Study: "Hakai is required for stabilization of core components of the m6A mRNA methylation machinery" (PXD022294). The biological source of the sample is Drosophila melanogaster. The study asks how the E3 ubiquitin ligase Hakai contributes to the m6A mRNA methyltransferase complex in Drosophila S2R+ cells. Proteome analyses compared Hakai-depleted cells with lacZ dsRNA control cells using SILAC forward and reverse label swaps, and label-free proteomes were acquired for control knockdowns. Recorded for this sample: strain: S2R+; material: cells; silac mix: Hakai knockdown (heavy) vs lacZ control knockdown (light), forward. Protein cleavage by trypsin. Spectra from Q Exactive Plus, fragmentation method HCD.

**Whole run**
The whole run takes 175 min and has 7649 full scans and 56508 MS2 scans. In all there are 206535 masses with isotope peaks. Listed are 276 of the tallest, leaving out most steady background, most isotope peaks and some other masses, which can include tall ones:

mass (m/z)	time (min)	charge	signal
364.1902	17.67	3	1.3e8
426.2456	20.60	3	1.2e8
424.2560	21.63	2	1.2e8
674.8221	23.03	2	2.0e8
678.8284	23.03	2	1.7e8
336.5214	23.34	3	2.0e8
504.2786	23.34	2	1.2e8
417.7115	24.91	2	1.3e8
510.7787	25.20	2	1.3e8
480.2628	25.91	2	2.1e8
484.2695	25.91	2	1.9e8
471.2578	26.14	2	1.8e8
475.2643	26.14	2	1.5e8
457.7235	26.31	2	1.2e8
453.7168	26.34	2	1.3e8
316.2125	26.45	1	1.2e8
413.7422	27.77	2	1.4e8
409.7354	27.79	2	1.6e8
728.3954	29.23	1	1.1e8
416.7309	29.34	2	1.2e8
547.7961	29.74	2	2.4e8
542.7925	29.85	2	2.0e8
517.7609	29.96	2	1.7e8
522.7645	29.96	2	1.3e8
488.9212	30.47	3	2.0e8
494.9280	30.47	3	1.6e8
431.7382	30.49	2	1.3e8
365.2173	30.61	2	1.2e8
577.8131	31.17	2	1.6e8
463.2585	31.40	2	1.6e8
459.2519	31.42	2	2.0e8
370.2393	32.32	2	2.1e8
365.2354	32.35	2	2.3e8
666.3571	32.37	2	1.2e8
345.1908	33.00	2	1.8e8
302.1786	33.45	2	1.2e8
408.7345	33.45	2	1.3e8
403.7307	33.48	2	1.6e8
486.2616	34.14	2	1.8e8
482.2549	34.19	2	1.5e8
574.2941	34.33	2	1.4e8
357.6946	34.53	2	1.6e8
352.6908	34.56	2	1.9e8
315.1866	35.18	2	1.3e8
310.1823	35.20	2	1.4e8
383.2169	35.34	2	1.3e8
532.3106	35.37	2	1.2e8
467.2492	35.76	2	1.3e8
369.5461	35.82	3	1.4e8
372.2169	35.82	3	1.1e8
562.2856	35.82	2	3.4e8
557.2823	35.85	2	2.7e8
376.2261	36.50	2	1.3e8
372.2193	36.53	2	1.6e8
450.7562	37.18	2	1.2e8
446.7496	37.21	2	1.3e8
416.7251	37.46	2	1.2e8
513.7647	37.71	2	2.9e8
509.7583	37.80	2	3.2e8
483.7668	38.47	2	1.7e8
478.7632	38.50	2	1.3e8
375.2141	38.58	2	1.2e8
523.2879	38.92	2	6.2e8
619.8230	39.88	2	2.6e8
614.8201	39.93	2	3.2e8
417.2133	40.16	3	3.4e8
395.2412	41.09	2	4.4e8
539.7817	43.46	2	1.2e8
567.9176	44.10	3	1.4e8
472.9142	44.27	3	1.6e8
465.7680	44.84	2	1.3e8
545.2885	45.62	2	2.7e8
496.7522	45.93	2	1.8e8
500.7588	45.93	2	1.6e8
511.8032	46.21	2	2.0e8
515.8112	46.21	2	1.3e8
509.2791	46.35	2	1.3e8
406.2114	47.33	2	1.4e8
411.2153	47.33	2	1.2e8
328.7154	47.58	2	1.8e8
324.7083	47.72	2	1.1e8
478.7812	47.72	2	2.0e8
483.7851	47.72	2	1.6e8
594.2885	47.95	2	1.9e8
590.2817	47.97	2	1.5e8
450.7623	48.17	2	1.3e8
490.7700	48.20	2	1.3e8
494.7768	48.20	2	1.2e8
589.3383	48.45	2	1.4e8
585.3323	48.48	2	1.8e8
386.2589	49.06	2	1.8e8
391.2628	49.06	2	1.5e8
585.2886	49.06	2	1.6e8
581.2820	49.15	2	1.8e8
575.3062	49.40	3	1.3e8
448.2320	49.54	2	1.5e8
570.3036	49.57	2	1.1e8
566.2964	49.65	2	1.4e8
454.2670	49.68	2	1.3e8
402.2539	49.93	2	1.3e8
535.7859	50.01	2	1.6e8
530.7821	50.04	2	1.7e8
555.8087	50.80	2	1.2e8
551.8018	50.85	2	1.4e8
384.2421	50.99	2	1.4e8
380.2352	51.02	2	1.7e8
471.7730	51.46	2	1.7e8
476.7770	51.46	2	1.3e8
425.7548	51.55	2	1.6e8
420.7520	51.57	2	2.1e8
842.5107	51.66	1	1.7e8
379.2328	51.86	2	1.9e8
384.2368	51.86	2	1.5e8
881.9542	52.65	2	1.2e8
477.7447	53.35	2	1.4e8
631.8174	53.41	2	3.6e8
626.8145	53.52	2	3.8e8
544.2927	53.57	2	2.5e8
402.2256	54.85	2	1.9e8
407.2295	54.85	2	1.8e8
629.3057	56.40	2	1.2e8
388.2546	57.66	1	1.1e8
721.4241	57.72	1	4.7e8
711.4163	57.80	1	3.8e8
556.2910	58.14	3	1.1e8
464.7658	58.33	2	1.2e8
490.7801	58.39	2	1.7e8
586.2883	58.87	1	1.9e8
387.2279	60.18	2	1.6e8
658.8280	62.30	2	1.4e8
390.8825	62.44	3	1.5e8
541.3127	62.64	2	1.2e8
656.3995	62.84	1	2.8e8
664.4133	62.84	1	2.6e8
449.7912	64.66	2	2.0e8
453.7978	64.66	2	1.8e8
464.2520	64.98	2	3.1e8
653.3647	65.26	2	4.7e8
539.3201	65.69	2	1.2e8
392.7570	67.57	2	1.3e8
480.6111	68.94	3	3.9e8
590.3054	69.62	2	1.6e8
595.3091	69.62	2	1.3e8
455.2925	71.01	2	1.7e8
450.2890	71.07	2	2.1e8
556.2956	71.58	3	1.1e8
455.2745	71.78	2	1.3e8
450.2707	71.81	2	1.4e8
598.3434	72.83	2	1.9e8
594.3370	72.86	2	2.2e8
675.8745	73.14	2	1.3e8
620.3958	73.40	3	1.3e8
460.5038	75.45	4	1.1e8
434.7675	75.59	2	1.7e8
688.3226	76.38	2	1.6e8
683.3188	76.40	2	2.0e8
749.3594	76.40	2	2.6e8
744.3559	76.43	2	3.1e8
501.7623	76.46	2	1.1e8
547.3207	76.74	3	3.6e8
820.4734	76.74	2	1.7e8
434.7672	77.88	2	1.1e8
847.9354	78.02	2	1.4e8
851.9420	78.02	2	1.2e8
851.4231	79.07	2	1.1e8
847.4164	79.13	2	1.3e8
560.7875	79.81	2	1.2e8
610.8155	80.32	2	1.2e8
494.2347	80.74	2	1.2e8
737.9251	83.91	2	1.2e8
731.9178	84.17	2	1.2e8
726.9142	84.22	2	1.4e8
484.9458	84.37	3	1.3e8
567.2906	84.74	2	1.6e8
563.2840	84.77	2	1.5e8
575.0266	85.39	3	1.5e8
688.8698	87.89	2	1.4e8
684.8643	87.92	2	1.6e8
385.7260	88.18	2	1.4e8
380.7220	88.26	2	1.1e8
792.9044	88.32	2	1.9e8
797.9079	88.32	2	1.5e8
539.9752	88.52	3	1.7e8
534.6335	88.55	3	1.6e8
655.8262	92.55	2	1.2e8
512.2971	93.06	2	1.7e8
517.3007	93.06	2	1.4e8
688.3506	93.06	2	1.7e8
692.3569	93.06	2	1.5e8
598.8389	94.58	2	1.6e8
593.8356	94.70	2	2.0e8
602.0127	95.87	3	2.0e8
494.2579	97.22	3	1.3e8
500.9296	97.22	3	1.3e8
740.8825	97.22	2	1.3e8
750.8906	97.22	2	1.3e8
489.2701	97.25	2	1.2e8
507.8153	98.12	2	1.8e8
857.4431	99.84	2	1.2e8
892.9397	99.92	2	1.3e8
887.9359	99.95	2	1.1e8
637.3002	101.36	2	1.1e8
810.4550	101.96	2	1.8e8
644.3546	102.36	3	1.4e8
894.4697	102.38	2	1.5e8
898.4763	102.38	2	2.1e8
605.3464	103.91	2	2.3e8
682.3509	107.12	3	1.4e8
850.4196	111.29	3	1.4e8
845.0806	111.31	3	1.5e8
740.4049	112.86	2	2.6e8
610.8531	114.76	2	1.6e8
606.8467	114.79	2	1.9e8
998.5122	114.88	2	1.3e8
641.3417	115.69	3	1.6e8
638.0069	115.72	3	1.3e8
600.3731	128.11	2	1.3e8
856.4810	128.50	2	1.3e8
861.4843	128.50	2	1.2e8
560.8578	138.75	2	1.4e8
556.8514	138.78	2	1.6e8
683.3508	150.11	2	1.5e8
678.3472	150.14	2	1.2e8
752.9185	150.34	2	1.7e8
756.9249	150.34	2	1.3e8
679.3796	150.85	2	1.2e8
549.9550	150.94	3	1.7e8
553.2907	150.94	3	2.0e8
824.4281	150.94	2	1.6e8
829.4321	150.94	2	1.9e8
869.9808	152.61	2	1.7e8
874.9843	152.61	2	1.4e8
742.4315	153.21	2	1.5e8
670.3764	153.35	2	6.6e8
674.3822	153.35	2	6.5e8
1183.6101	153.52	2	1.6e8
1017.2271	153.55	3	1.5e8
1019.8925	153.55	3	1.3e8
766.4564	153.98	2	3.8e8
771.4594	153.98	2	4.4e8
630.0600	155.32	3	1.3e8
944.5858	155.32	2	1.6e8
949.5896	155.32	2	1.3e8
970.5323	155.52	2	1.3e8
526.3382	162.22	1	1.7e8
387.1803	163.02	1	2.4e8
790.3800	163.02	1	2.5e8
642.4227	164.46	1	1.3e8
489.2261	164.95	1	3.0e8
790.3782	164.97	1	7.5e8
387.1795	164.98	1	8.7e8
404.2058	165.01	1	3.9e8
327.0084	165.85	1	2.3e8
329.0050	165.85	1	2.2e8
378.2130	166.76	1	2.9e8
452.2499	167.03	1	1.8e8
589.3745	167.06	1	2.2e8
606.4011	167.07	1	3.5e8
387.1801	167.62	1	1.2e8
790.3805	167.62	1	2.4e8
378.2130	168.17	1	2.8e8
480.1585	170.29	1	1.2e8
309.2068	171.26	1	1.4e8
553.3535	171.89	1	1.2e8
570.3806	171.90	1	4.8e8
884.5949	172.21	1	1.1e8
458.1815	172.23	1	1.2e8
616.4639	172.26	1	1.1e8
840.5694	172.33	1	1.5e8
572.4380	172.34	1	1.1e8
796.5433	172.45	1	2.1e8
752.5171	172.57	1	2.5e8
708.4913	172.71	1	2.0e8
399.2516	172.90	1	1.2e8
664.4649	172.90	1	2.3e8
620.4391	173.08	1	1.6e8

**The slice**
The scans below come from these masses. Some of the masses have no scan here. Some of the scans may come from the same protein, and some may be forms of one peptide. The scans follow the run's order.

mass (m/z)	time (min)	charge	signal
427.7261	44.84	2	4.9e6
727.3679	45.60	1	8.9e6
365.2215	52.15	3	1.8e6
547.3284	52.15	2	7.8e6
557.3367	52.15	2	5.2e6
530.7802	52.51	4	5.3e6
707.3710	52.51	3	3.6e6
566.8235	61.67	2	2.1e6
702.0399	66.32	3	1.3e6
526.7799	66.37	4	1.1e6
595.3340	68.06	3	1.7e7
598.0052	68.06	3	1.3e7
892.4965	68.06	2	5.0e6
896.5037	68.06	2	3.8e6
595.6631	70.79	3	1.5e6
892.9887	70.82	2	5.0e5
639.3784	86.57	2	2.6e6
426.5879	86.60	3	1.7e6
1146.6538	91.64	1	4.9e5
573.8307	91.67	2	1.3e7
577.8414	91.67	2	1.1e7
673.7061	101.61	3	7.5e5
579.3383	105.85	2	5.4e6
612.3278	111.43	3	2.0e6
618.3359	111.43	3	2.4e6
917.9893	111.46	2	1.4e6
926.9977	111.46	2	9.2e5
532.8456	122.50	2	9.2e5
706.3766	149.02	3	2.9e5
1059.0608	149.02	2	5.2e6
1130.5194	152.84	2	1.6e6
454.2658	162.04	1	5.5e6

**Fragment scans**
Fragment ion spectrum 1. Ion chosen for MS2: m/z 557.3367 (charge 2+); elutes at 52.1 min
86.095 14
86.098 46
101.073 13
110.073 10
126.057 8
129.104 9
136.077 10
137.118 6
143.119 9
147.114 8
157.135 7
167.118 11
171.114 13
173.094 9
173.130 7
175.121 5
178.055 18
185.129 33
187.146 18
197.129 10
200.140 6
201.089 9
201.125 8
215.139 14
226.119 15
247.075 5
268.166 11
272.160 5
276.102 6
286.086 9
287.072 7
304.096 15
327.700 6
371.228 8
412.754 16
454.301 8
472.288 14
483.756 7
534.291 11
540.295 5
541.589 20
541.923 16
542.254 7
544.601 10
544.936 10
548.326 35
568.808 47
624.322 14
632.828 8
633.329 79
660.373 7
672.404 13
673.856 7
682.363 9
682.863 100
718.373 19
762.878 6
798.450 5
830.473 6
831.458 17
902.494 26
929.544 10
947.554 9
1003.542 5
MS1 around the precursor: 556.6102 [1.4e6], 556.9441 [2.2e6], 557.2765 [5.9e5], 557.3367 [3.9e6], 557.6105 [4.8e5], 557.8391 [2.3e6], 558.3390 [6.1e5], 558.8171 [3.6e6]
Call: R(+10)GPLPEVAVR(+10)
Confidence: very low
From: Bifunctional purine biosynthesis protein ATIC (BEST:GH11240, Q9VC18), if the peptide is right
Matched peaks: L/I immonium at 86.095 | y1-H2O at 167.118 | y1 at 185.129 | y4 at 454.301 | prec-H2O 2+ at 548.326 | b6 at 660.373 | b8 at 830.473 | b9 at 929.544 | y9 at 947.554

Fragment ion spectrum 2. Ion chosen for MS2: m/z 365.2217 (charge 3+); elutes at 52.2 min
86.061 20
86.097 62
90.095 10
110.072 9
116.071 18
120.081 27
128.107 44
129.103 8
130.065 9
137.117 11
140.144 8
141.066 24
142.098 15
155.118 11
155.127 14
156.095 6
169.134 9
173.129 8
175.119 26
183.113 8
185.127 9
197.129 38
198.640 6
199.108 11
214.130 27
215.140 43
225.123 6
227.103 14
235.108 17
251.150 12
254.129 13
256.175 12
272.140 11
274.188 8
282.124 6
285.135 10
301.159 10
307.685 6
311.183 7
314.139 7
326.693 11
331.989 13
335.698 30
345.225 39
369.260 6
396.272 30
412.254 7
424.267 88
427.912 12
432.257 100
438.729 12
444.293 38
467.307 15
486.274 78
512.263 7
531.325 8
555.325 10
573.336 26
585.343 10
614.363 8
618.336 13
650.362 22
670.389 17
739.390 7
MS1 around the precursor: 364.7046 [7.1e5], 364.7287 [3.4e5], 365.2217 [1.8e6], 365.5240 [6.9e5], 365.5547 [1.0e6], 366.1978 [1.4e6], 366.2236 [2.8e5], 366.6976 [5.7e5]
Call: RGPLPEVAVR
Confidence: very high
From: Bifunctional purine biosynthesis protein ATIC (BEST:GH11240, Q9VC18)
Matched peaks: L/I immonium at 86.097 | b3 2+ at 156.095 | y1 at 175.119 | PE-CO internal at 199.108 | b2 at 214.130 | PE internal at 227.103 | y2-H2O at 256.175 | y2 at 274.188 | b3 at 311.183 | y6-H2O 2+ at 326.693 | y6 2+ at 335.698 | y3 at 345.225 | a4 at 396.272 | b4 at 424.267 | y8-NH3 2+ at 432.257 | y4 at 444.293 | y5-H2O at 555.325 | y5 at 573.336 | b6 at 650.362 | y6 at 670.389

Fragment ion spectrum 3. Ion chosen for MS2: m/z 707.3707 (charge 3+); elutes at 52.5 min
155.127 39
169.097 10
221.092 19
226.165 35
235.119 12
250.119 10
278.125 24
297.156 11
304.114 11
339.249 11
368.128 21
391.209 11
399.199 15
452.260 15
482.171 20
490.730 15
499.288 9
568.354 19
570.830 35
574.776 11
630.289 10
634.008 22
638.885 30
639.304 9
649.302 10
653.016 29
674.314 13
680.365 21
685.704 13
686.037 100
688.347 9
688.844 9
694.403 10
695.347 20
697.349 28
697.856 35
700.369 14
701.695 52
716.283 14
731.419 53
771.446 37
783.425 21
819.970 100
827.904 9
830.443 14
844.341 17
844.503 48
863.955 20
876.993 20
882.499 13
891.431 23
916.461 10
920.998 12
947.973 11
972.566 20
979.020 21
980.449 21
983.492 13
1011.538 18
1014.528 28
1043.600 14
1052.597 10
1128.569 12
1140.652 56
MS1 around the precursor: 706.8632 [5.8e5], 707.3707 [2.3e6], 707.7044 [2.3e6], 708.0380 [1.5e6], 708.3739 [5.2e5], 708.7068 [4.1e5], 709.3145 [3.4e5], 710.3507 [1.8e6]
Call: YGM(ox)NPHQK(+8)PAQLYTQLAK(+8)
Confidence: very high
From: Bifunctional purine biosynthesis protein ATIC (BEST:GH11240, Q9VC18)
Matched peaks: y1 at 155.127 | PA internal at 169.097 | b2 at 221.092 | y2 at 226.165 | PH internal at 235.119 | PAQ internal at 297.156 | y3 at 339.249 | b3 at 368.128 | b4 at 482.171 | b8 2+ at 490.730 | PHQK(+8) internal at 499.288 | y5 at 568.354 | y10 2+ at 570.830 | b10 2+ at 574.776 | b11-NH3 2+ at 630.289 | y16 3+ at 634.008 | y11 2+ at 638.885 | y17 3+ at 653.016 | prec-CH4SO 3+ at 686.037 | y12-NH3 2+ at 694.403 | b12 2+ at 695.347 | prec-NH3 3+ at 701.695 | b6 at 716.283 | y6 at 731.419 | y13 2+ at 771.446 | y14 2+ at 819.970 | b7 at 844.341 | y7 at 844.503 | y15 2+ at 876.993 | b15 2+ at 891.431 | b16 2+ at 947.973 | y8 at 972.566 | y17 2+ at 979.020 | b8 at 980.449 | b17 2+ at 983.492 | y9 at 1043.600 | y10 at 1140.652

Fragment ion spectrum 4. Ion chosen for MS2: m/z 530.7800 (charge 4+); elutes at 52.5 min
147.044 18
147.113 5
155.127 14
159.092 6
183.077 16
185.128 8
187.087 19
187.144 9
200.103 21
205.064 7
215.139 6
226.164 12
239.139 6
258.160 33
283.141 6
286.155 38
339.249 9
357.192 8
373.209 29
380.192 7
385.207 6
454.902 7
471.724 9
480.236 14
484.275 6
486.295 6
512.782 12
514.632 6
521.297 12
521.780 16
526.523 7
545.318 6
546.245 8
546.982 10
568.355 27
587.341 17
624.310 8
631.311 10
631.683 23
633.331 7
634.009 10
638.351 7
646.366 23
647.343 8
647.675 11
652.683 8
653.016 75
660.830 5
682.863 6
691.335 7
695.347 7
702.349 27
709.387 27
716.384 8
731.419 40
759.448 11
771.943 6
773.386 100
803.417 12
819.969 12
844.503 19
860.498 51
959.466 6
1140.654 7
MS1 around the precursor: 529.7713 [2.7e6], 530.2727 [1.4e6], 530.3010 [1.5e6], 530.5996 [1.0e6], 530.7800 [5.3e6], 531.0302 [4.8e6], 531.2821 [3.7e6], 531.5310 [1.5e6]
The same neutral mass as scan 3, at another charge and at about the same time. Recurring here: that scan's y3, y5, y6, y7, y10, y14 2+, y16 3+ and y17 3+.
Call: YGM(ox)NPHQK(+8)PAQLYTQLAK(+8)
Confidence: very high
From: Bifunctional purine biosynthesis protein ATIC (BEST:GH11240, Q9VC18)
Matched peaks: y1 at 155.127 | y2 at 226.164 | y3 at 339.249 | y13 3+ at 514.632 | prec-NH3 4+ at 526.523 | y14 3+ at 546.982 | y5 at 568.355 | y16 3+ at 634.009 | y17 3+ at 653.016 | b12 2+ at 695.347 | y6 at 731.419 | y14 2+ at 819.969 | y7 at 844.503 | y10 at 1140.654

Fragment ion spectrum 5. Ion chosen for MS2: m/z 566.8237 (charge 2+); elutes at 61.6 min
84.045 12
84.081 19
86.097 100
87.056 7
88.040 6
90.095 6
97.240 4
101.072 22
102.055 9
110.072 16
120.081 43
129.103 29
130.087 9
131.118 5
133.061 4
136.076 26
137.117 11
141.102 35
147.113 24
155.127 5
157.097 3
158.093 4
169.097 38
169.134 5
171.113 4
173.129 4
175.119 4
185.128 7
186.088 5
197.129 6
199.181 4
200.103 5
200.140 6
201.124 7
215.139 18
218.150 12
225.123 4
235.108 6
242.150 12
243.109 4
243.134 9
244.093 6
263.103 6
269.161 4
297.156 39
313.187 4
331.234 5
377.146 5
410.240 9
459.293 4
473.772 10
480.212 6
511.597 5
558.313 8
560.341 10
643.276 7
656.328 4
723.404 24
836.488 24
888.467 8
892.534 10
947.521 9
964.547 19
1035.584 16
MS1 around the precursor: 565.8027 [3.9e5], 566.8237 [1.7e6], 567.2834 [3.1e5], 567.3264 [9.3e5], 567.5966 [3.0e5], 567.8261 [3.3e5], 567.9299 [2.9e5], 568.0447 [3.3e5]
Call: PAQLYTQLAK
Confidence: very high
From: Bifunctional purine biosynthesis protein ATIC (BEST:GH11240, Q9VC18)
Matched peaks: Q-NH3 immonium at 84.045 | K-NH3 immonium at 84.081 | L/I immonium at 86.097 | Q immonium at 101.072 | y1-H2O at 129.103 | y1-NH3 at 130.087 | Y immonium at 136.076 | a2 at 141.102 | y1 at 147.113 | b2 at 169.097 | LA internal at 185.128 | AQ internal at 200.103 | y2-H2O at 200.140 | y2-NH3 at 201.124 | y2 at 218.150 | QL internal at 242.150 | a3 at 269.161 | b3 at 297.156 | AQL internal at 313.187 | y3 at 331.234 | b4 at 410.240 | y4 at 459.293 | y8-H2O 2+ at 473.772 | prec-NH3 2+ at 558.313 | y5 at 560.341 | y6 at 723.404 | y7 at 836.488 | y8-NH3 at 947.521 | y8 at 964.547 | y9 at 1035.584

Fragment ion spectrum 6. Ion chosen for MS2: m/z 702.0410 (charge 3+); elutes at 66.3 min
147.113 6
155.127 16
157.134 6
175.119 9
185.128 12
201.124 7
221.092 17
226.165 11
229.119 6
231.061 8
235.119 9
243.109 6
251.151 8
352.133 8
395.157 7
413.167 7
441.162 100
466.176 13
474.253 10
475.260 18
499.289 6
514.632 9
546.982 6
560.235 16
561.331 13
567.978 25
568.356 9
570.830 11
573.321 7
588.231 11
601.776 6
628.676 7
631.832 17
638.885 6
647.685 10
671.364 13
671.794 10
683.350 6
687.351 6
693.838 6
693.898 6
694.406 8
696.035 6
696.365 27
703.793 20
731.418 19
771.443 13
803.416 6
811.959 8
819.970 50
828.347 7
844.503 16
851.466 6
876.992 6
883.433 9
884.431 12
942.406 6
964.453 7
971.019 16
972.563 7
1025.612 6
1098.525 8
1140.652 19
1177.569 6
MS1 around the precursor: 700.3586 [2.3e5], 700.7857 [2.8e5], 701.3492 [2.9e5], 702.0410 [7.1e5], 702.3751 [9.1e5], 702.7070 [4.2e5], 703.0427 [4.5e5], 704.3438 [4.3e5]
Relative to scan 3, the neutral mass is about 15.99 Da lighter. Recurring here: scan 3's y7, y8, y10, y10 2+, y11 2+, y13 2+, y14 2+ and y15 2+. Moved by the same mass, divided by the ion's charge: scan 3's b3 to 352.133, b4 to 466.176, b7 to 828.347, b8 to 964.453, b12 2+ to 687.351.
Call: YGMNPHQK(+8)PAQLYTQLAK(+8)
Confidence: very high
From: Bifunctional purine biosynthesis protein ATIC (BEST:GH11240, Q9VC18)
Matched peaks: y1 at 155.127 | LA-CO internal at 157.134 | LA internal at 185.128 | b2 at 221.092 | y2 at 226.165 | PH internal at 235.119 | b3 at 352.133 | b4 at 466.176 | PHQK(+8) internal at 499.289 | y5 at 568.356 | y10 2+ at 570.830 | y16 3+ at 628.676 | y11 2+ at 638.885 | y17 3+ at 647.685 | b12 2+ at 687.351 | y12-NH3 2+ at 694.406 | prec-H2O 3+ at 696.035 | prec-NH3 3+ at 696.365 | y6 at 731.418 | y13 2+ at 771.443 | y14 2+ at 819.970 | b7 at 828.347 | y7 at 844.503 | y15 2+ at 876.992 | b15 2+ at 883.433 | b8 at 964.453 | y17 2+ at 971.019 | y8 at 972.563 | y10 at 1140.652

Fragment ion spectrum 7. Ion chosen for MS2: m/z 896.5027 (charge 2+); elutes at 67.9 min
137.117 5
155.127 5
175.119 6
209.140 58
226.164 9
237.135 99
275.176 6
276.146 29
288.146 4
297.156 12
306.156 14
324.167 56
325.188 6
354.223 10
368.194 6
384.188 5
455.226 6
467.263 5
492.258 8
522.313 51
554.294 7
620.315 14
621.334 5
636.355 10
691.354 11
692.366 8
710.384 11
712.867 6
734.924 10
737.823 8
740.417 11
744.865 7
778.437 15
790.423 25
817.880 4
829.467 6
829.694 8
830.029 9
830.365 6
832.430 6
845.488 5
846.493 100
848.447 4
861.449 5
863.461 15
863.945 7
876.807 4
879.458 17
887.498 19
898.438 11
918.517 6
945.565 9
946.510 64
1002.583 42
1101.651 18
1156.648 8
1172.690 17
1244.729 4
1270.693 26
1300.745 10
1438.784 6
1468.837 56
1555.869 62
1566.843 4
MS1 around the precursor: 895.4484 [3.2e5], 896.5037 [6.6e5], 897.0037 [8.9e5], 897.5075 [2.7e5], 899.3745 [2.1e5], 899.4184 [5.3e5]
Call: HVSPAGAAVGVPLNPAQAK(+8)
Confidence: very high
From: Bifunctional purine biosynthesis protein ATIC (BEST:GH11240, Q9VC18)
Matched peaks: y1-H2O at 137.117 | y1 at 155.127 | a2 at 209.140 | y2 at 226.164 | b2 at 237.135 | PAQ internal at 297.156 | b3-H2O at 306.156 | b3 at 324.167 | PLN internal at 325.188 | y3 at 354.223 | PAQA internal at 368.194 | PAGAAV internal at 467.263 | b5 at 492.258 | y5 at 522.313 | b7 at 620.315 | PLNPAQ internal at 621.334 | y6 at 636.355 | b8 at 691.354 | y16 2+ at 734.924 | y17 2+ at 778.437 | b9 at 790.423 | y8-NH3 at 829.467 | y8 at 846.493 | prec-H2O 2+ at 887.498 | a11 at 918.517 | y9 at 945.565 | b11 at 946.510 | y10 at 1002.583 | y11 at 1101.651 | b13 at 1156.648 | y12 at 1172.690 | b14 at 1270.693 | y14 at 1300.745 | b16 at 1438.784 | y16 at 1468.837 | y17 at 1555.869 | b17 at 1566.843

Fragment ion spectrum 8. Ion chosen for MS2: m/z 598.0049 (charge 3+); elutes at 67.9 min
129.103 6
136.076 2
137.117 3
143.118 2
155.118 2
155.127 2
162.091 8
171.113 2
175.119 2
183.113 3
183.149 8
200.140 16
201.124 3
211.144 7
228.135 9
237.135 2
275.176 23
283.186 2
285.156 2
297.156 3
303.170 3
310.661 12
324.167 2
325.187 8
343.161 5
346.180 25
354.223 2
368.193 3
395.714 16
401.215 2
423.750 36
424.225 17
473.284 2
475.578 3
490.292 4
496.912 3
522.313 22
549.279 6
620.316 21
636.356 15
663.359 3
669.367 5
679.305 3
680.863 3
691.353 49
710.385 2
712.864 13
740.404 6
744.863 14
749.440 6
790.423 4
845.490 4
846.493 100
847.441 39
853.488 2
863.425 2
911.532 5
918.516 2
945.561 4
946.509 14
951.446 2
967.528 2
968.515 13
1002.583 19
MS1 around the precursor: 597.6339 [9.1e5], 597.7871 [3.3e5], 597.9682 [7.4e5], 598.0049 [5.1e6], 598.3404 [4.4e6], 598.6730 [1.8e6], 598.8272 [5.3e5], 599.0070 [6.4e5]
Same neutral mass as scan 7, in a different charge state and at about the same time. The peaks in common include scan 7's b11, y1, y3, y5, y6, y8, y9 and y10.
Call: HVSPAGAAVGVPLNPAQAK(+8)
Confidence: very high
From: Bifunctional purine biosynthesis protein ATIC (BEST:GH11240, Q9VC18)
Matched peaks: y1-H2O at 137.117 | AV-CO internal at 143.118 | y1 at 155.127 | AV internal at 171.113 | PL-CO internal at 183.149 | LN-CO internal at 200.140 | PL internal at 211.144 | LN internal at 228.135 | b2 at 237.135 | PAQ internal at 297.156 | b7 2+ at 310.661 | b3 at 324.167 | PLN internal at 325.187 | b8 2+ at 346.180 | y3 at 354.223 | PAQA internal at 368.193 | b9 2+ at 395.714 | y8 2+ at 423.750 | b10 2+ at 424.225 | y9 2+ at 473.284 | y5 at 522.313 | b6 at 549.279 | b7 at 620.316 | y6 at 636.356 | a8 at 663.359 | b8 at 691.353 | y7 at 749.440 | b9 at 790.423 | y8 at 846.493 | b10 at 847.441 | a11 at 918.516 | y9 at 945.561 | b11 at 946.509 | y10 at 1002.583

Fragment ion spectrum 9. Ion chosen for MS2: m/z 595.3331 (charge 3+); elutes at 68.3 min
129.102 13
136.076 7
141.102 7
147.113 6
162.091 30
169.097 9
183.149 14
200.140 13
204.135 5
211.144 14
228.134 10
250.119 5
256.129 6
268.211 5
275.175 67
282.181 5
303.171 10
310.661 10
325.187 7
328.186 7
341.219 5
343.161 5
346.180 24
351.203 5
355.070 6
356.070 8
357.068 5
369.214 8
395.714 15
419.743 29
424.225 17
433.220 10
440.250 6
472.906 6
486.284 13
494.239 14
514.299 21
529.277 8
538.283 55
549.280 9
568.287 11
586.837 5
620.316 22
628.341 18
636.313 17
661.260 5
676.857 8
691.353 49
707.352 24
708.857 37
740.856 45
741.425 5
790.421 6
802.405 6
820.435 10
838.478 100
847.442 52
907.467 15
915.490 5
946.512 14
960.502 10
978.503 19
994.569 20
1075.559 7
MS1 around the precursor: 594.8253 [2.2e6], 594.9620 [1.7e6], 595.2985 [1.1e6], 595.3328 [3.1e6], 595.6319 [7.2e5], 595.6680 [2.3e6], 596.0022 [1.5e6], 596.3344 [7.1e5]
Relative to scan 7, the neutral mass is about 8.01 Da lighter. The peaks in common include scan 7's b7, b8, b9 and b11. Moved by the same mass: that scan's y1 to 147.113, y5 to 514.299, y6 to 628.341, y8 to 838.478, y10 to 994.569.
Call: HVSPAGAAVGVPLNPAQAK
Confidence: very high
From: Bifunctional purine biosynthesis protein ATIC (BEST:GH11240, Q9VC18)
Matched peaks: y1-H2O at 129.102 | PA-CO internal at 141.102 | y1 at 147.113 | PA internal at 169.097 | PL-CO internal at 183.149 | y2-H2O at 200.140 | PL internal at 211.144 | LN internal at 228.134 | SPA internal at 256.129 | b7 2+ at 310.661 | PLN internal at 325.187 | b8 2+ at 346.180 | b9 2+ at 395.714 | y8 2+ at 419.743 | b10 2+ at 424.225 | y5 at 514.299 | b6 at 549.280 | b7 at 620.316 | y6 at 628.341 | b8 at 691.353 | y7 at 741.425 | b9 at 790.421 | y8 at 838.478 | b10 at 847.442 | b11 at 946.512 | y10 at 994.569

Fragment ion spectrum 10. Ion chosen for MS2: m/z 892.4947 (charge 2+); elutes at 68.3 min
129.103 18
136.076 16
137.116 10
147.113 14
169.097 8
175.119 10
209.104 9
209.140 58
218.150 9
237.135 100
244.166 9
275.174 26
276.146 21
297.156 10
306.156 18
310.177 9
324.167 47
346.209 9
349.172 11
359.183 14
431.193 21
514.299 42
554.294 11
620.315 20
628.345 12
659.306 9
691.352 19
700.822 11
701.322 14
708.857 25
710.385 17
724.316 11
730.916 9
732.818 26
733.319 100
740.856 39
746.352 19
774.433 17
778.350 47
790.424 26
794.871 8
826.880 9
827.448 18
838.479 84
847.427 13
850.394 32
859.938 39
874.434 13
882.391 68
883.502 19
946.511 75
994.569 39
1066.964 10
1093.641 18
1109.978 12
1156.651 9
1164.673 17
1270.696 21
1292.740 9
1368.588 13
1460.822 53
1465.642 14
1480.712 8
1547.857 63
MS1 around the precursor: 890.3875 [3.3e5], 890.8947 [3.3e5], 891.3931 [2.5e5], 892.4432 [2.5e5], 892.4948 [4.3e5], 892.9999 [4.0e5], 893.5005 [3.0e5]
Same neutral mass as scan 9, in a different charge state and at about the same time. Shared peaks include that scan's b8, b9, b11, y1, y5, y6, y8 and y10.
Call: HVSPAGAAVGVPLNPAQAK
Confidence: very high
From: Bifunctional purine biosynthesis protein ATIC (BEST:GH11240, Q9VC18)
Matched peaks: y1-H2O at 129.103 | y1 at 147.113 | PA internal at 169.097 | a2 at 209.140 | y2 at 218.150 | b2 at 237.135 | PAQ internal at 297.156 | b3-H2O at 306.156 | b3 at 324.167 | y3 at 346.209 | y5 at 514.299 | b7 at 620.315 | y6 at 628.345 | b8 at 691.352 | y16 2+ at 730.916 | y17 2+ at 774.433 | b9 at 790.424 | y8 at 838.479 | b11 at 946.511 | y10 at 994.569 | y11 at 1093.641 | b13 at 1156.651 | y12 at 1164.673 | b14 at 1270.696 | y14 at 1292.740 | y16 at 1460.822 | y17 at 1547.857

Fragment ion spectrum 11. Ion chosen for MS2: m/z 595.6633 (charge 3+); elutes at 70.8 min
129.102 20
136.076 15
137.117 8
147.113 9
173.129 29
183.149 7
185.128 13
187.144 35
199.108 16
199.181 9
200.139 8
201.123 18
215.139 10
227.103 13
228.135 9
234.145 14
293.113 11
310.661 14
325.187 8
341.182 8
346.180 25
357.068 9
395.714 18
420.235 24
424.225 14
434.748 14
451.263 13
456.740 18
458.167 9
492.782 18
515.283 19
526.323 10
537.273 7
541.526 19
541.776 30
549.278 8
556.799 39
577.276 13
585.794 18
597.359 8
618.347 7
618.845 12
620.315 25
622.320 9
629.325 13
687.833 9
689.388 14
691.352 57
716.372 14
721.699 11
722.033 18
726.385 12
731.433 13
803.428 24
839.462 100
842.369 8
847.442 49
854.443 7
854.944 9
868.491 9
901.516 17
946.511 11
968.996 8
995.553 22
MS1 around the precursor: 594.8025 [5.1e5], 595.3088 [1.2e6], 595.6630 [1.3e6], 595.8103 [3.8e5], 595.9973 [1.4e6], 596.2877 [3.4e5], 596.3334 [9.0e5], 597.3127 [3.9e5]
Relative to scan 9, this peptide measures about 0.99 Da heavier. Shared peaks include scan 9's b7 2+, b8, b8 2+, b9 2+, b10, b10 2+, b11 and y1. Shifted by that mass, divided by the ion's charge: that scan's y5 to 515.283, y6 to 629.325, y8 to 839.462, y8 2+ to 420.235, y10 to 995.553.
Call: HVSPAGAAVGVPLNPAQ(deam)AK
Confidence: high
From: Bifunctional purine biosynthesis protein ATIC (BEST:GH11240, Q9VC18)
Matched peaks: y1-H2O at 129.102 | y1 at 147.113 | y2-H2O at 200.139 | y2-NH3 at 201.123 | LN internal at 228.135 | b7 2+ at 310.661 | PLN internal at 325.187 | b8 2+ at 346.180 | b9 2+ at 395.714 | y8 2+ at 420.235 | b10 2+ at 424.225 | y5 at 515.283 | b6 at 549.278 | y13 2+ at 618.845 | b7 at 620.315 | PLNPAQ(deam) internal at 622.320 | y6 at 629.325 | b8 at 691.352 | y8 at 839.462 | b10 at 847.442 | b11 at 946.511 | y10 at 995.553

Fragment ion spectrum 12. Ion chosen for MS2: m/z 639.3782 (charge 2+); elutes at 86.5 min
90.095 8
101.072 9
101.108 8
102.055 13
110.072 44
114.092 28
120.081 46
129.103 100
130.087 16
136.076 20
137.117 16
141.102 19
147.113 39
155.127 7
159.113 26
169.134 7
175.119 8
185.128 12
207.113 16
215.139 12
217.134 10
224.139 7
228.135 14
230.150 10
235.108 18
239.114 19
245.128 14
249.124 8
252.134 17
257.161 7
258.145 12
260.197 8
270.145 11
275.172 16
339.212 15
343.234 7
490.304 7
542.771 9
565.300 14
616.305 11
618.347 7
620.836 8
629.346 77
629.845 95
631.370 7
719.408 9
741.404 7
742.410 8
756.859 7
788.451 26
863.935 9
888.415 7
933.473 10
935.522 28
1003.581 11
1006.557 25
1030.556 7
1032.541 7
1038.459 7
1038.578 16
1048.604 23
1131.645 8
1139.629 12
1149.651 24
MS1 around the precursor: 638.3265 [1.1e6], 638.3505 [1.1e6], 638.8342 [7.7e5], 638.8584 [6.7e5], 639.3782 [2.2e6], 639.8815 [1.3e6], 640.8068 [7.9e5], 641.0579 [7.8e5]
Call: KTIFGLTLEQK
Confidence: very high
From: Bifunctional purine biosynthesis protein ATIC (BEST:GH11240, Q9VC18)
Matched peaks: Q immonium at 101.072 | a1 at 101.108 | E immonium at 102.055 | F immonium at 120.081 | y1-H2O at 129.103 | y1-NH3 at 130.087 | y1 at 147.113 | b2 at 230.150 | y2-H2O at 257.161 | y2-NH3 at 258.145 | y2 at 275.172 | b3 at 343.234 | b4 at 490.304 | y5 at 618.347 | y7 at 788.451 | y8 at 935.522 | b9 at 1003.581 | y9 at 1048.604 | b10 at 1131.645 | y10 at 1149.651

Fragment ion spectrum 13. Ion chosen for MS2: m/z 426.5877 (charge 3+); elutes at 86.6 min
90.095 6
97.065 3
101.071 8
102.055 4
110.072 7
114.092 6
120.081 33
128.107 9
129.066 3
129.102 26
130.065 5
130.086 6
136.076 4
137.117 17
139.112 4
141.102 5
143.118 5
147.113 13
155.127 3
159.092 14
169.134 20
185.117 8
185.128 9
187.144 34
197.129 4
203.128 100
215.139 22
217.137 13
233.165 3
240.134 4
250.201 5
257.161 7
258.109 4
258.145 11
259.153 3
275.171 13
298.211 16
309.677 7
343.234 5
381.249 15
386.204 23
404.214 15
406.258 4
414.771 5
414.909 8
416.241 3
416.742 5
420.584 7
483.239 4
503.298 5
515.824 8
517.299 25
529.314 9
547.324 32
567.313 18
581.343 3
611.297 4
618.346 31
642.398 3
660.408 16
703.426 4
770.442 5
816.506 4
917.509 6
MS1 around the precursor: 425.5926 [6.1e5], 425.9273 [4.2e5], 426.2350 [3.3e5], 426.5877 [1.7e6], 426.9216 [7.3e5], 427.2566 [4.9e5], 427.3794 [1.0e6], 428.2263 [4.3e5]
The same neutral mass as scan 12, at another charge and at about the same time. Recurring here: scan 12's b3, y1, y2 and y5.
Call: KTIFGLTLEQK
Confidence: very high
From: Bifunctional purine biosynthesis protein ATIC (BEST:GH11240, Q9VC18)
Matched peaks: Q immonium at 101.071 | E immonium at 102.055 | F immonium at 120.081 | y1-H2O at 129.102 | y1-NH3 at 130.086 | y1 at 147.113 | y2-H2O at 257.161 | y2-NH3 at 258.145 | y4 2+ at 259.153 | y2 at 275.171 | y5 2+ at 309.677 | b3 at 343.234 | y3-H2O at 386.204 | y3 at 404.214 | prec-H2O 3+ at 420.584 | y4 at 517.299 | b5-H2O at 529.314 | b5 at 547.324 | y5 at 618.346 | b6-H2O at 642.398 | b6 at 660.408 | y7-H2O at 770.442 | y8-H2O at 917.509

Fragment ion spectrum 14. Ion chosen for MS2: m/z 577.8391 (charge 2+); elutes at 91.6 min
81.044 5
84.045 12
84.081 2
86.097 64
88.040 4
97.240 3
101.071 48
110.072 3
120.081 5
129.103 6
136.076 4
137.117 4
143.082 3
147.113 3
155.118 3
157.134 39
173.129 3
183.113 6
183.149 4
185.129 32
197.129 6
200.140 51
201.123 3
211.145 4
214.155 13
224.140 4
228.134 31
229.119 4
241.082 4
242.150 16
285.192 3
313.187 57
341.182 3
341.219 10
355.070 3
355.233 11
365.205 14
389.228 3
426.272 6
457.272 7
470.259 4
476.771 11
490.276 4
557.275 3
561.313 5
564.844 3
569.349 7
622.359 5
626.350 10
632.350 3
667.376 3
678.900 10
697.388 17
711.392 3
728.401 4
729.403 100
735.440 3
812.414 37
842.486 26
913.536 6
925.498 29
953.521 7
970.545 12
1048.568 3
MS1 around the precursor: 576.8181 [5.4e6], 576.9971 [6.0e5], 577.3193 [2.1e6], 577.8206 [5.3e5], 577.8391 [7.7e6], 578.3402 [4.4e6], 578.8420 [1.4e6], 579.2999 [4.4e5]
Call: ALQLPAATSFK(+8)
Confidence: very high
From: Bifunctional purine biosynthesis protein ATIC (BEST:GH11240, Q9VC18)
Matched peaks: Q-NH3 immonium at 84.045 | L/I immonium at 86.097 | Q immonium at 101.071 | F immonium at 120.081 | y1-H2O at 137.117 | AA internal at 143.082 | a2 at 157.134 | LP-CO internal at 183.149 | b2 at 185.129 | LP internal at 211.145 | LQ-CO internal at 214.155 | LQ internal at 242.150 | a3 at 285.192 | b3 at 313.187 | PAAT internal at 341.182 | LQL internal at 355.233 | y7 2+ at 365.205 | y3 at 389.228 | b4 at 426.272 | y9-H2O 2+ at 476.771 | y4 at 490.276 | y5 at 561.313 | y6 at 632.350 | y7-H2O at 711.392 | y7 at 729.403 | y8 at 842.486 | y9-NH3 at 953.521 | y9 at 970.545

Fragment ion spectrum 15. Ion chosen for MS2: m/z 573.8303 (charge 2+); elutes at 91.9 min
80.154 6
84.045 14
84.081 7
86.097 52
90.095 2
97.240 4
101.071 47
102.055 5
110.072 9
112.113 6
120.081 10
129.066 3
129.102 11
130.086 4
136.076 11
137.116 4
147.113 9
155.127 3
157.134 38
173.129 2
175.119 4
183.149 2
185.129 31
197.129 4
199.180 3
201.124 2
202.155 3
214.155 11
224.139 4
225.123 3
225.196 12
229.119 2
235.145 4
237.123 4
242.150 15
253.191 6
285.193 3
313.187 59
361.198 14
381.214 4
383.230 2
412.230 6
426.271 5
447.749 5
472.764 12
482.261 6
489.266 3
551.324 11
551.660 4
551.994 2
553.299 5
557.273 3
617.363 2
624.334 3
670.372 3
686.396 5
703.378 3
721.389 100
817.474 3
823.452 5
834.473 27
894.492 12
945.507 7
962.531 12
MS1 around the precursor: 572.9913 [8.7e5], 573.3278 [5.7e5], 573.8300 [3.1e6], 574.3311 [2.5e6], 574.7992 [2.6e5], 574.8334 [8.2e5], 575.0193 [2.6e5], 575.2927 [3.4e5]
Against scan 14, this peptide measures about 8.02 Da lighter. Shared peaks include that scan's b2, b3 and b4. Shifted by that mass: that scan's y3 to 381.214, y4 to 482.261, y5 to 553.299, y6 to 624.334, y7 to 721.389.
Call: ALQLPAATSFK
Confidence: very high
From: Bifunctional purine biosynthesis protein ATIC (BEST:GH11240, Q9VC18)
Matched peaks: Q-NH3 immonium at 84.045 | K-NH3 immonium at 84.081 | L/I immonium at 86.097 | Q immonium at 101.071 | F immonium at 120.081 | y1-H2O at 129.102 | y1-NH3 at 130.086 | y1 at 147.113 | a2 at 157.134 | b2 at 185.129 | LQ-CO internal at 214.155 | LQ internal at 242.150 | a3 at 285.193 | b3 at 313.187 | y7 2+ at 361.198 | y3 at 381.214 | b4 at 426.271 | y9-H2O 2+ at 472.764 | y4 at 482.261 | y5 at 553.299 | y6 at 624.334 | y7-H2O at 703.378 | y7 at 721.389 | y8 at 834.473 | y9-NH3 at 945.507 | y9 at 962.531

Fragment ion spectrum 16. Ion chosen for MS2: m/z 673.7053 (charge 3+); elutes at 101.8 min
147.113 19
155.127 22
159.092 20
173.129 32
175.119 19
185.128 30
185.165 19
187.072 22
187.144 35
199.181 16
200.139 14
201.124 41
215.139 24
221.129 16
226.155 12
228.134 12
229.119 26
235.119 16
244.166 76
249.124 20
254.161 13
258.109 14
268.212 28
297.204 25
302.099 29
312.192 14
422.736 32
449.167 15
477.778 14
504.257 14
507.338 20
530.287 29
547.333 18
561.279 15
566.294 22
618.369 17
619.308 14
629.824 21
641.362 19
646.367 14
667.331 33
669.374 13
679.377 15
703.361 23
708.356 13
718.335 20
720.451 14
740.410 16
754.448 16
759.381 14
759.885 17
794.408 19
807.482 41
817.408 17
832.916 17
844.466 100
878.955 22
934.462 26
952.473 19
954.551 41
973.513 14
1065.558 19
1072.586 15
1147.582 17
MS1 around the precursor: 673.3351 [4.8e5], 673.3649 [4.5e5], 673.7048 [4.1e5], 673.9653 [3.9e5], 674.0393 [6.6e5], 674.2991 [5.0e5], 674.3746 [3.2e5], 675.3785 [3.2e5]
Call: R(+10)NDAVIDASLFSNVVSK(+8)R(+10)
Confidence: very high
From: Bifunctional purine biosynthesis protein ATIC (BEST:GH11240, Q9VC18)
Matched peaks: y1 at 185.128 | y8 2+ at 477.778 | y4 at 507.338 | b5 at 566.294 | b6 at 679.377 | y6 at 720.451 | b7 at 794.408 | y7 at 807.482 | b9-H2O at 934.462 | b9 at 952.473 | y8 at 954.551 | b10 at 1065.558

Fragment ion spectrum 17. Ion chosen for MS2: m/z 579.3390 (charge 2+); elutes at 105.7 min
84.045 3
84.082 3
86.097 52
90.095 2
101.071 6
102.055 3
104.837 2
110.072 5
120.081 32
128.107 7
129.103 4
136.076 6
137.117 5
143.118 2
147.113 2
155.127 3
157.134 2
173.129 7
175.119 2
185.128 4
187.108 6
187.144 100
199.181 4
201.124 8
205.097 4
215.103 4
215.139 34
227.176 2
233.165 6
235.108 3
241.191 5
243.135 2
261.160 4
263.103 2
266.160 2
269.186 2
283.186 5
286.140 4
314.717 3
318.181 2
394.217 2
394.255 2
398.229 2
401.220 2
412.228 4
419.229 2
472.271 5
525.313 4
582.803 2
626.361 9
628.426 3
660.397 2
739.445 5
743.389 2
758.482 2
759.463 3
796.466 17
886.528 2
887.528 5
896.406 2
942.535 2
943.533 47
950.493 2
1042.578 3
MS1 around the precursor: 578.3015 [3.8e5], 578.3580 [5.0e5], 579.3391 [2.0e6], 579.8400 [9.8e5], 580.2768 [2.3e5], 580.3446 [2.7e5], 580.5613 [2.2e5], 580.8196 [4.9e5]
Call: TIFGLTLEQK(+8)
Confidence: very high
From: Bifunctional purine biosynthesis protein ATIC (BEST:GH11240, Q9VC18)
Matched peaks: E-H2O immonium at 84.045 | L/I immonium at 86.097 | Q immonium at 101.071 | E immonium at 102.055 | F immonium at 120.081 | y1-H2O at 137.117 | y1 at 155.127 | a2 at 187.144 | FG internal at 205.097 | b2 at 215.139 | IF-CO internal at 233.165 | LE internal at 243.135 | IF internal at 261.160 | y2-NH3 at 266.160 | y2 at 283.186 | IFG internal at 318.181 | y3-H2O at 394.217 | b4-H2O at 401.220 | y3 at 412.228 | b4 at 419.229 | y8 2+ at 472.271 | y4 at 525.313 | y5 at 626.361 | y6 at 739.445 | y7 at 796.466 | y8 at 943.533

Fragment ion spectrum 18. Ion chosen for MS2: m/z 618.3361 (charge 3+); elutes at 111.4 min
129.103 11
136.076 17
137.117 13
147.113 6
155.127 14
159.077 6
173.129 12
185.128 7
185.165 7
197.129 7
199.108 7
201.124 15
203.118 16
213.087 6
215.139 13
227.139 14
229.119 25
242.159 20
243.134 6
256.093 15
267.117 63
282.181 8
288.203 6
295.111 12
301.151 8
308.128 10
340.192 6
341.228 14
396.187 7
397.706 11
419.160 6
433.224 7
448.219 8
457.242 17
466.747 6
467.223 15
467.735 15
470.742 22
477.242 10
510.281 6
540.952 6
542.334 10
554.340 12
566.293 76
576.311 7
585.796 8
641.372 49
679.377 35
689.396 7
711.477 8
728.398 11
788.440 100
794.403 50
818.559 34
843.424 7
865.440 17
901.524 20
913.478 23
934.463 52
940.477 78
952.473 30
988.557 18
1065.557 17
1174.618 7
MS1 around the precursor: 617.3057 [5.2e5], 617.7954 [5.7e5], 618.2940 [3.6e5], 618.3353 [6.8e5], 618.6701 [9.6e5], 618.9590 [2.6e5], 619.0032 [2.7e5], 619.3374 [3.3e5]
Compared with scan 16, this peptide measures about 166.11 Da lighter. The peaks in common include that scan's b5, b6, b7, b9 and b10. Shifted by that mass: that scan's y4 to 341.228 (y3 here), y6 to 554.340 (y5 here), y7 to 641.372 (y6 here), y8 to 788.440 (y7 here).
Call: R(+10)NDAVIDASLFSNVVSK(+8)
Confidence: very high
From: Bifunctional purine biosynthesis protein ATIC (BEST:GH11240, Q9VC18)
Matched peaks: y1-H2O at 137.117 | y1 at 155.127 | AS internal at 159.077 | SL-CO internal at 173.129 | SL internal at 201.124 | ID internal at 229.119 | y2 at 242.159 | SNV internal at 301.151 | b6 2+ at 340.192 | y3 at 341.228 | b3 at 396.187 | b7 2+ at 397.706 | b8 2+ at 433.224 | FSNV internal at 448.219 | b4 at 467.223 | b9-H2O 2+ at 467.735 | y5 at 554.340 | b5 at 566.293 | y6 at 641.372 | b6 at 679.377 | y7 at 788.440 | b7 at 794.403 | b8 at 865.440 | y8 at 901.524 | b9-H2O at 934.463 | b9 at 952.473 | y9 at 988.557 | b10 at 1065.557 | y11 at 1174.618

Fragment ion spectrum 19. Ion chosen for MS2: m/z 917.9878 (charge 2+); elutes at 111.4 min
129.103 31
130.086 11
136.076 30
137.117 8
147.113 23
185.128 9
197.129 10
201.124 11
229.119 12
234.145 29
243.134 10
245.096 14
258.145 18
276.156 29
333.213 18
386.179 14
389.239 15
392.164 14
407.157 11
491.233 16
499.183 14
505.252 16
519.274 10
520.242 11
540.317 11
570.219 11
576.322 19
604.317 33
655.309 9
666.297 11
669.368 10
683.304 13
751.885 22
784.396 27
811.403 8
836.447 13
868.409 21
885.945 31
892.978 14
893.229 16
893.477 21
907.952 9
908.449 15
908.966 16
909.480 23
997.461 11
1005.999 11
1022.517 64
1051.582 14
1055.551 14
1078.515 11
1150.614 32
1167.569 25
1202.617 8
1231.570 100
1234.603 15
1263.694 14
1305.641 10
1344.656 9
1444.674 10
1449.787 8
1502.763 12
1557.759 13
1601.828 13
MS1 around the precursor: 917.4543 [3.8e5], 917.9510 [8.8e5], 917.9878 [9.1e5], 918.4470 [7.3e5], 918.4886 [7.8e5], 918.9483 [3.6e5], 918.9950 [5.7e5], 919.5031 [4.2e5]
Call: RNDAVIDASLFSNVVSK
Confidence: very high
From: Bifunctional purine biosynthesis protein ATIC (BEST:GH11240, Q9VC18)
Matched peaks: y1-H2O at 129.103 | y1-NH3 at 130.086 | y1 at 147.113 | y2 at 234.145 | y3 at 333.213 | b3 at 386.179 | b10-H2O 2+ at 519.274 | b6 at 669.368 | b14 2+ at 751.885 | b7 at 784.396 | prec-NH3 2+ at 909.480 | y10 at 1051.582 | b10 at 1055.551 | b11 at 1202.617 | y14 at 1449.787 | b14 at 1502.763 | b15 at 1601.828

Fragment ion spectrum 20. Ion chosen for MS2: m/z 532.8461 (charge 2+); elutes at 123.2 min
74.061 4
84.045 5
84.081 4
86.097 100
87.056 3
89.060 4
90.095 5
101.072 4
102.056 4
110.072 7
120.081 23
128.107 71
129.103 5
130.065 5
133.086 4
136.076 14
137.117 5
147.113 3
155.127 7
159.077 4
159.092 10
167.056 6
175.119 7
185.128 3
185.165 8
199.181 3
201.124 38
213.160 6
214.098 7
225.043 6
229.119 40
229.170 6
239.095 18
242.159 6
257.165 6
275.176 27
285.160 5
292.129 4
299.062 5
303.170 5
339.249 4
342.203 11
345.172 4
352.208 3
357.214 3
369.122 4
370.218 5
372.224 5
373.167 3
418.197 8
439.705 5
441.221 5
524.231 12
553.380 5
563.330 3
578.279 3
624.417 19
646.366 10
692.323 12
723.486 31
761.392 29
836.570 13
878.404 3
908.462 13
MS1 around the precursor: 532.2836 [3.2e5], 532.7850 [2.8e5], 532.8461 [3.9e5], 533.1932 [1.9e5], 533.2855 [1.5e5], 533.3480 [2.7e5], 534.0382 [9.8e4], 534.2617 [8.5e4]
Call: DLIVATIALK(+8)
Confidence: very high
From: Bifunctional purine biosynthesis protein ATIC (BEST:GH11240, Q9VC18)
Matched peaks: T immonium at 74.061 | L/I immonium at 86.097 | y1-H2O at 137.117 | y1 at 155.127 | a2 at 201.124 | b2 at 229.119 | y3 at 339.249 | b3 at 342.203 | ATIA internal at 357.214 | y5 at 553.380 | y6 at 624.417 | y7 at 723.486 | y8 at 836.570

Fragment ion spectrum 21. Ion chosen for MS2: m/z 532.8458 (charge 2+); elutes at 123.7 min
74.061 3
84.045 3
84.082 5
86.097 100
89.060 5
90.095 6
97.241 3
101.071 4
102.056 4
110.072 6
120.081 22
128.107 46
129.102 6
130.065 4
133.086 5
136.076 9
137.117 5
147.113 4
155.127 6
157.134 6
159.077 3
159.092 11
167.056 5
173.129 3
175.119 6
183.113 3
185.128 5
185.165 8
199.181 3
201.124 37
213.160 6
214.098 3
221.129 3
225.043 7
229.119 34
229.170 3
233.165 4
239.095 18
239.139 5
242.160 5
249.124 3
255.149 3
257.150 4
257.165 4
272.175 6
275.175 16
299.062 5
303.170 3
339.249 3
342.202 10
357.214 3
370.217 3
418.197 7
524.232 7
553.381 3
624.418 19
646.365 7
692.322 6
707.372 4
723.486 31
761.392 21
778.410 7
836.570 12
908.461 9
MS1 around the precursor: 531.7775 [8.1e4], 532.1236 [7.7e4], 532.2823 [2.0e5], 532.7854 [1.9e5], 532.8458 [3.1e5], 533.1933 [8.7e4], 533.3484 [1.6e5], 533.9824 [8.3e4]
The same precursor as scan 20 and at about the same time. Shared peaks include that scan's b2, b3, y1, y3, y5, y6, y7 and y8.
Call: DLIVATIALK(+8)
Confidence: very high
From: Bifunctional purine biosynthesis protein ATIC (BEST:GH11240, Q9VC18)
Matched peaks: T immonium at 74.061 | L/I immonium at 86.097 | y1-H2O at 137.117 | y1 at 155.127 | IA-CO internal at 157.134 | IA internal at 185.128 | IV-CO internal at 185.165 | a2 at 201.124 | IV internal at 213.160 | b2 at 229.119 | y3 at 339.249 | b3 at 342.202 | ATIA internal at 357.214 | y5 at 553.381 | y6 at 624.418 | y7 at 723.486 | y8 at 836.570

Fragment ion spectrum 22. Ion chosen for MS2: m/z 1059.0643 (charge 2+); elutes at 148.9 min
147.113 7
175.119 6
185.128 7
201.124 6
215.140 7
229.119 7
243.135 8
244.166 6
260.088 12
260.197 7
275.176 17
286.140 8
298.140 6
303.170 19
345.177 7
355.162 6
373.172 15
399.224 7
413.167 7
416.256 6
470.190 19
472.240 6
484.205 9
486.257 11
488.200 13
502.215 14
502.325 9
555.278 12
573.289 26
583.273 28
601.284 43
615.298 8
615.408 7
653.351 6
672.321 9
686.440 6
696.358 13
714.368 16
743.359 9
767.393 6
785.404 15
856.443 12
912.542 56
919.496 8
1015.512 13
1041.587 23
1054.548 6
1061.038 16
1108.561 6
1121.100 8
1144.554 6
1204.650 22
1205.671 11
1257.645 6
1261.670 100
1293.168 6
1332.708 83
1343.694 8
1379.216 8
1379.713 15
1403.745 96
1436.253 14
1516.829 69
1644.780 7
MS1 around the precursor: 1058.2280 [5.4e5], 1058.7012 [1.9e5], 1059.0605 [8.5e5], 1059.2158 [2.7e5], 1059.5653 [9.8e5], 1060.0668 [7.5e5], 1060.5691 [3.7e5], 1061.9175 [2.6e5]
Call: EVSDGIIAAGYEPEALEILK
Confidence: high
From: Bifunctional purine biosynthesis protein ATIC (BEST:GH11240, Q9VC18)
Matched peaks: y1 at 147.113 | IA internal at 185.128 | a2 at 201.124 | LE-CO internal at 215.140 | b2 at 229.119 | LE internal at 243.135 | SDG internal at 260.088 | y2 at 260.197 | DGI internal at 286.140 | b3-H2O at 298.140 | SDGI internal at 373.172 | DGII internal at 399.224 | b4-H2O at 413.167 | b5-H2O at 470.190 | b5 at 488.200 | y4 at 502.325 | a6 at 573.289 | b6-H2O at 583.273 | b6 at 601.284 | y5 at 615.408 | PEALEI internal at 653.351 | y6 at 686.440 | b7-H2O at 696.358 | b7 at 714.368 | b8-H2O at 767.393 | b8 at 785.404 | b9 at 856.443 | y8 at 912.542 | y9 at 1041.587 | y10 at 1204.650 | y11 at 1261.670 | y12 at 1332.708 | y13 at 1403.745 | y14 at 1516.829

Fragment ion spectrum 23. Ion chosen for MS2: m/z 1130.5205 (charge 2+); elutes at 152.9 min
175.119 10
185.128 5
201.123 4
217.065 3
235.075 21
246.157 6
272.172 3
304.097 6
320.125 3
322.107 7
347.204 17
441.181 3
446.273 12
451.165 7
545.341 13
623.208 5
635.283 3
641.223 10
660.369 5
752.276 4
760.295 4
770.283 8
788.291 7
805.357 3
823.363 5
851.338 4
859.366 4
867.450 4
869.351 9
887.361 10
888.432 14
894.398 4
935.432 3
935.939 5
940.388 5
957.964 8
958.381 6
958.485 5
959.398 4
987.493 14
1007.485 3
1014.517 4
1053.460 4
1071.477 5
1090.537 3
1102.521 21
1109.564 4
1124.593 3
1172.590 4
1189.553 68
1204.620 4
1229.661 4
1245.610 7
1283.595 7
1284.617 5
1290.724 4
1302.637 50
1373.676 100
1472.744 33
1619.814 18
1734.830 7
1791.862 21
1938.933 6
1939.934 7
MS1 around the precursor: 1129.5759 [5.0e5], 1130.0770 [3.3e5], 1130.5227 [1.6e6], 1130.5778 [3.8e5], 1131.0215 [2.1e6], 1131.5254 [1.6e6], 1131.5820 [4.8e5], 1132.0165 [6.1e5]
Call: M(ox)SSFGDFVALSDVC(nem)DVVTAR
Confidence: very high
From: Bifunctional purine biosynthesis protein ATIC (BEST:GH11240, Q9VC18)
Matched peaks: y1 at 175.119 | AL internal at 185.128 | LS internal at 201.123 | b2-H2O at 217.065 | b2 at 235.075 | y2 at 246.157 | b3-H2O at 304.097 | FGD internal at 320.125 | b3 at 322.107 | y3 at 347.204 | y4 at 446.273 | b4-H2O at 451.165 | y5 at 545.341 | b6-H2O at 623.208 | b6 at 641.223 | y6 at 660.369 | a7 at 760.295 | b7-H2O at 770.283 | b7 at 788.291 | b8-CH4SO at 823.363 | a8 at 859.366 | b8-H2O at 869.351 | b8 at 887.361 | y7 at 888.432 | b9-CH4SO at 894.398 | b9-H2O at 940.388 | y8 at 987.493 | b10-CH4SO at 1007.485 | b10 at 1071.477 | y9 at 1102.521 | y10 at 1189.553 | y11-H2O at 1284.617 | y11 at 1302.637 | y12 at 1373.676 | y13 at 1472.744 | y14 at 1619.814 | y15 at 1734.830 | y16 at 1791.862 | y17 at 1938.933 | y17 M+1 at 1939.934

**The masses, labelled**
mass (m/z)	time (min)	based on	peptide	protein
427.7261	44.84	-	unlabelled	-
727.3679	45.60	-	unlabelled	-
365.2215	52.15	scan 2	RGPLPEVAVR	Bifunctional purine biosynthesis protein ATIC (Q9VC18)
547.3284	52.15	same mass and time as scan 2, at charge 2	RGPLPEVAVR	Bifunctional purine biosynthesis protein ATIC (Q9VC18)
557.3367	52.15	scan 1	R(+10)GPLPEVAVR(+10) (only a guess)	Bifunctional purine biosynthesis protein ATIC (Q9VC18), if the peptide is right
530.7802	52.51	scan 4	YGM(ox)NPHQK(+8)PAQLYTQLAK(+8)	Bifunctional purine biosynthesis protein ATIC (Q9VC18)
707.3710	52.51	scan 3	YGM(ox)NPHQK(+8)PAQLYTQLAK(+8)	Bifunctional purine biosynthesis protein ATIC (Q9VC18)
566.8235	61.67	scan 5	PAQLYTQLAK	Bifunctional purine biosynthesis protein ATIC (Q9VC18)
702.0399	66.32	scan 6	YGMNPHQK(+8)PAQLYTQLAK(+8)	Bifunctional purine biosynthesis protein ATIC (Q9VC18)
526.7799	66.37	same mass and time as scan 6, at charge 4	YGMNPHQK(+8)PAQLYTQLAK(+8)	Bifunctional purine biosynthesis protein ATIC (Q9VC18)
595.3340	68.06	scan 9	HVSPAGAAVGVPLNPAQAK	Bifunctional purine biosynthesis protein ATIC (Q9VC18)
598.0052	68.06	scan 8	HVSPAGAAVGVPLNPAQAK(+8)	Bifunctional purine biosynthesis protein ATIC (Q9VC18)
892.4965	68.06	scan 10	HVSPAGAAVGVPLNPAQAK	Bifunctional purine biosynthesis protein ATIC (Q9VC18)
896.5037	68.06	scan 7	HVSPAGAAVGVPLNPAQAK(+8)	Bifunctional purine biosynthesis protein ATIC (Q9VC18)
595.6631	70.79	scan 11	HVSPAGAAVGVPLNPAQ(deam)AK	Bifunctional purine biosynthesis protein ATIC (Q9VC18)
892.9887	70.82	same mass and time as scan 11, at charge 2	HVSPAGAAVGVPLNPAQ(deam)AK	Bifunctional purine biosynthesis protein ATIC (Q9VC18)
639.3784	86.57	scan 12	KTIFGLTLEQK	Bifunctional purine biosynthesis protein ATIC (Q9VC18)
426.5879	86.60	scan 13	KTIFGLTLEQK	Bifunctional purine biosynthesis protein ATIC (Q9VC18)
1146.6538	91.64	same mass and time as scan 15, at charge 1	ALQLPAATSFK	Bifunctional purine biosynthesis protein ATIC (Q9VC18)
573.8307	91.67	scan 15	ALQLPAATSFK	Bifunctional purine biosynthesis protein ATIC (Q9VC18)
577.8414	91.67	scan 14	ALQLPAATSFK(+8)	Bifunctional purine biosynthesis protein ATIC (Q9VC18)
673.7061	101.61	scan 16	R(+10)NDAVIDASLFSNVVSK(+8)R(+10)	Bifunctional purine biosynthesis protein ATIC (Q9VC18)
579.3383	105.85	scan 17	TIFGLTLEQK(+8)	Bifunctional purine biosynthesis protein ATIC (Q9VC18)
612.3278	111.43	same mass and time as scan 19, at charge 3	RNDAVIDASLFSNVVSK	Bifunctional purine biosynthesis protein ATIC (Q9VC18)
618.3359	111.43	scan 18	R(+10)NDAVIDASLFSNVVSK(+8)	Bifunctional purine biosynthesis protein ATIC (Q9VC18)
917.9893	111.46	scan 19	RNDAVIDASLFSNVVSK	Bifunctional purine biosynthesis protein ATIC (Q9VC18)
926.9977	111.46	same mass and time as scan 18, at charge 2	R(+10)NDAVIDASLFSNVVSK(+8)	Bifunctional purine biosynthesis protein ATIC (Q9VC18)
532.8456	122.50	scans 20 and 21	DLIVATIALK(+8)	Bifunctional purine biosynthesis protein ATIC (Q9VC18)
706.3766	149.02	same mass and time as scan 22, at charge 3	EVSDGIIAAGYEPEALEILK	Bifunctional purine biosynthesis protein ATIC (Q9VC18)
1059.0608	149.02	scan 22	EVSDGIIAAGYEPEALEILK	Bifunctional purine biosynthesis protein ATIC (Q9VC18)
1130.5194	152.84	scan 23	M(ox)SSFGDFVALSDVC(nem)DVVTAR	Bifunctional purine biosynthesis protein ATIC (Q9VC18)
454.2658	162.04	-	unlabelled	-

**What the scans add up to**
- Scans 2, 3, 4, 5, 6, 7, 8, 9, 10, 11, 12, 13, 14, 15, 16, 17, 18, 19, 20, 21, 22 and 23: 12 peptides of Bifunctional purine biosynthesis protein ATIC (BEST:GH11240, Q9VC18). These scans cover residues 206-223, 254-283, 310-329, 334-353 and 377-424 of its 590 residues. Scan 1 may belong here too.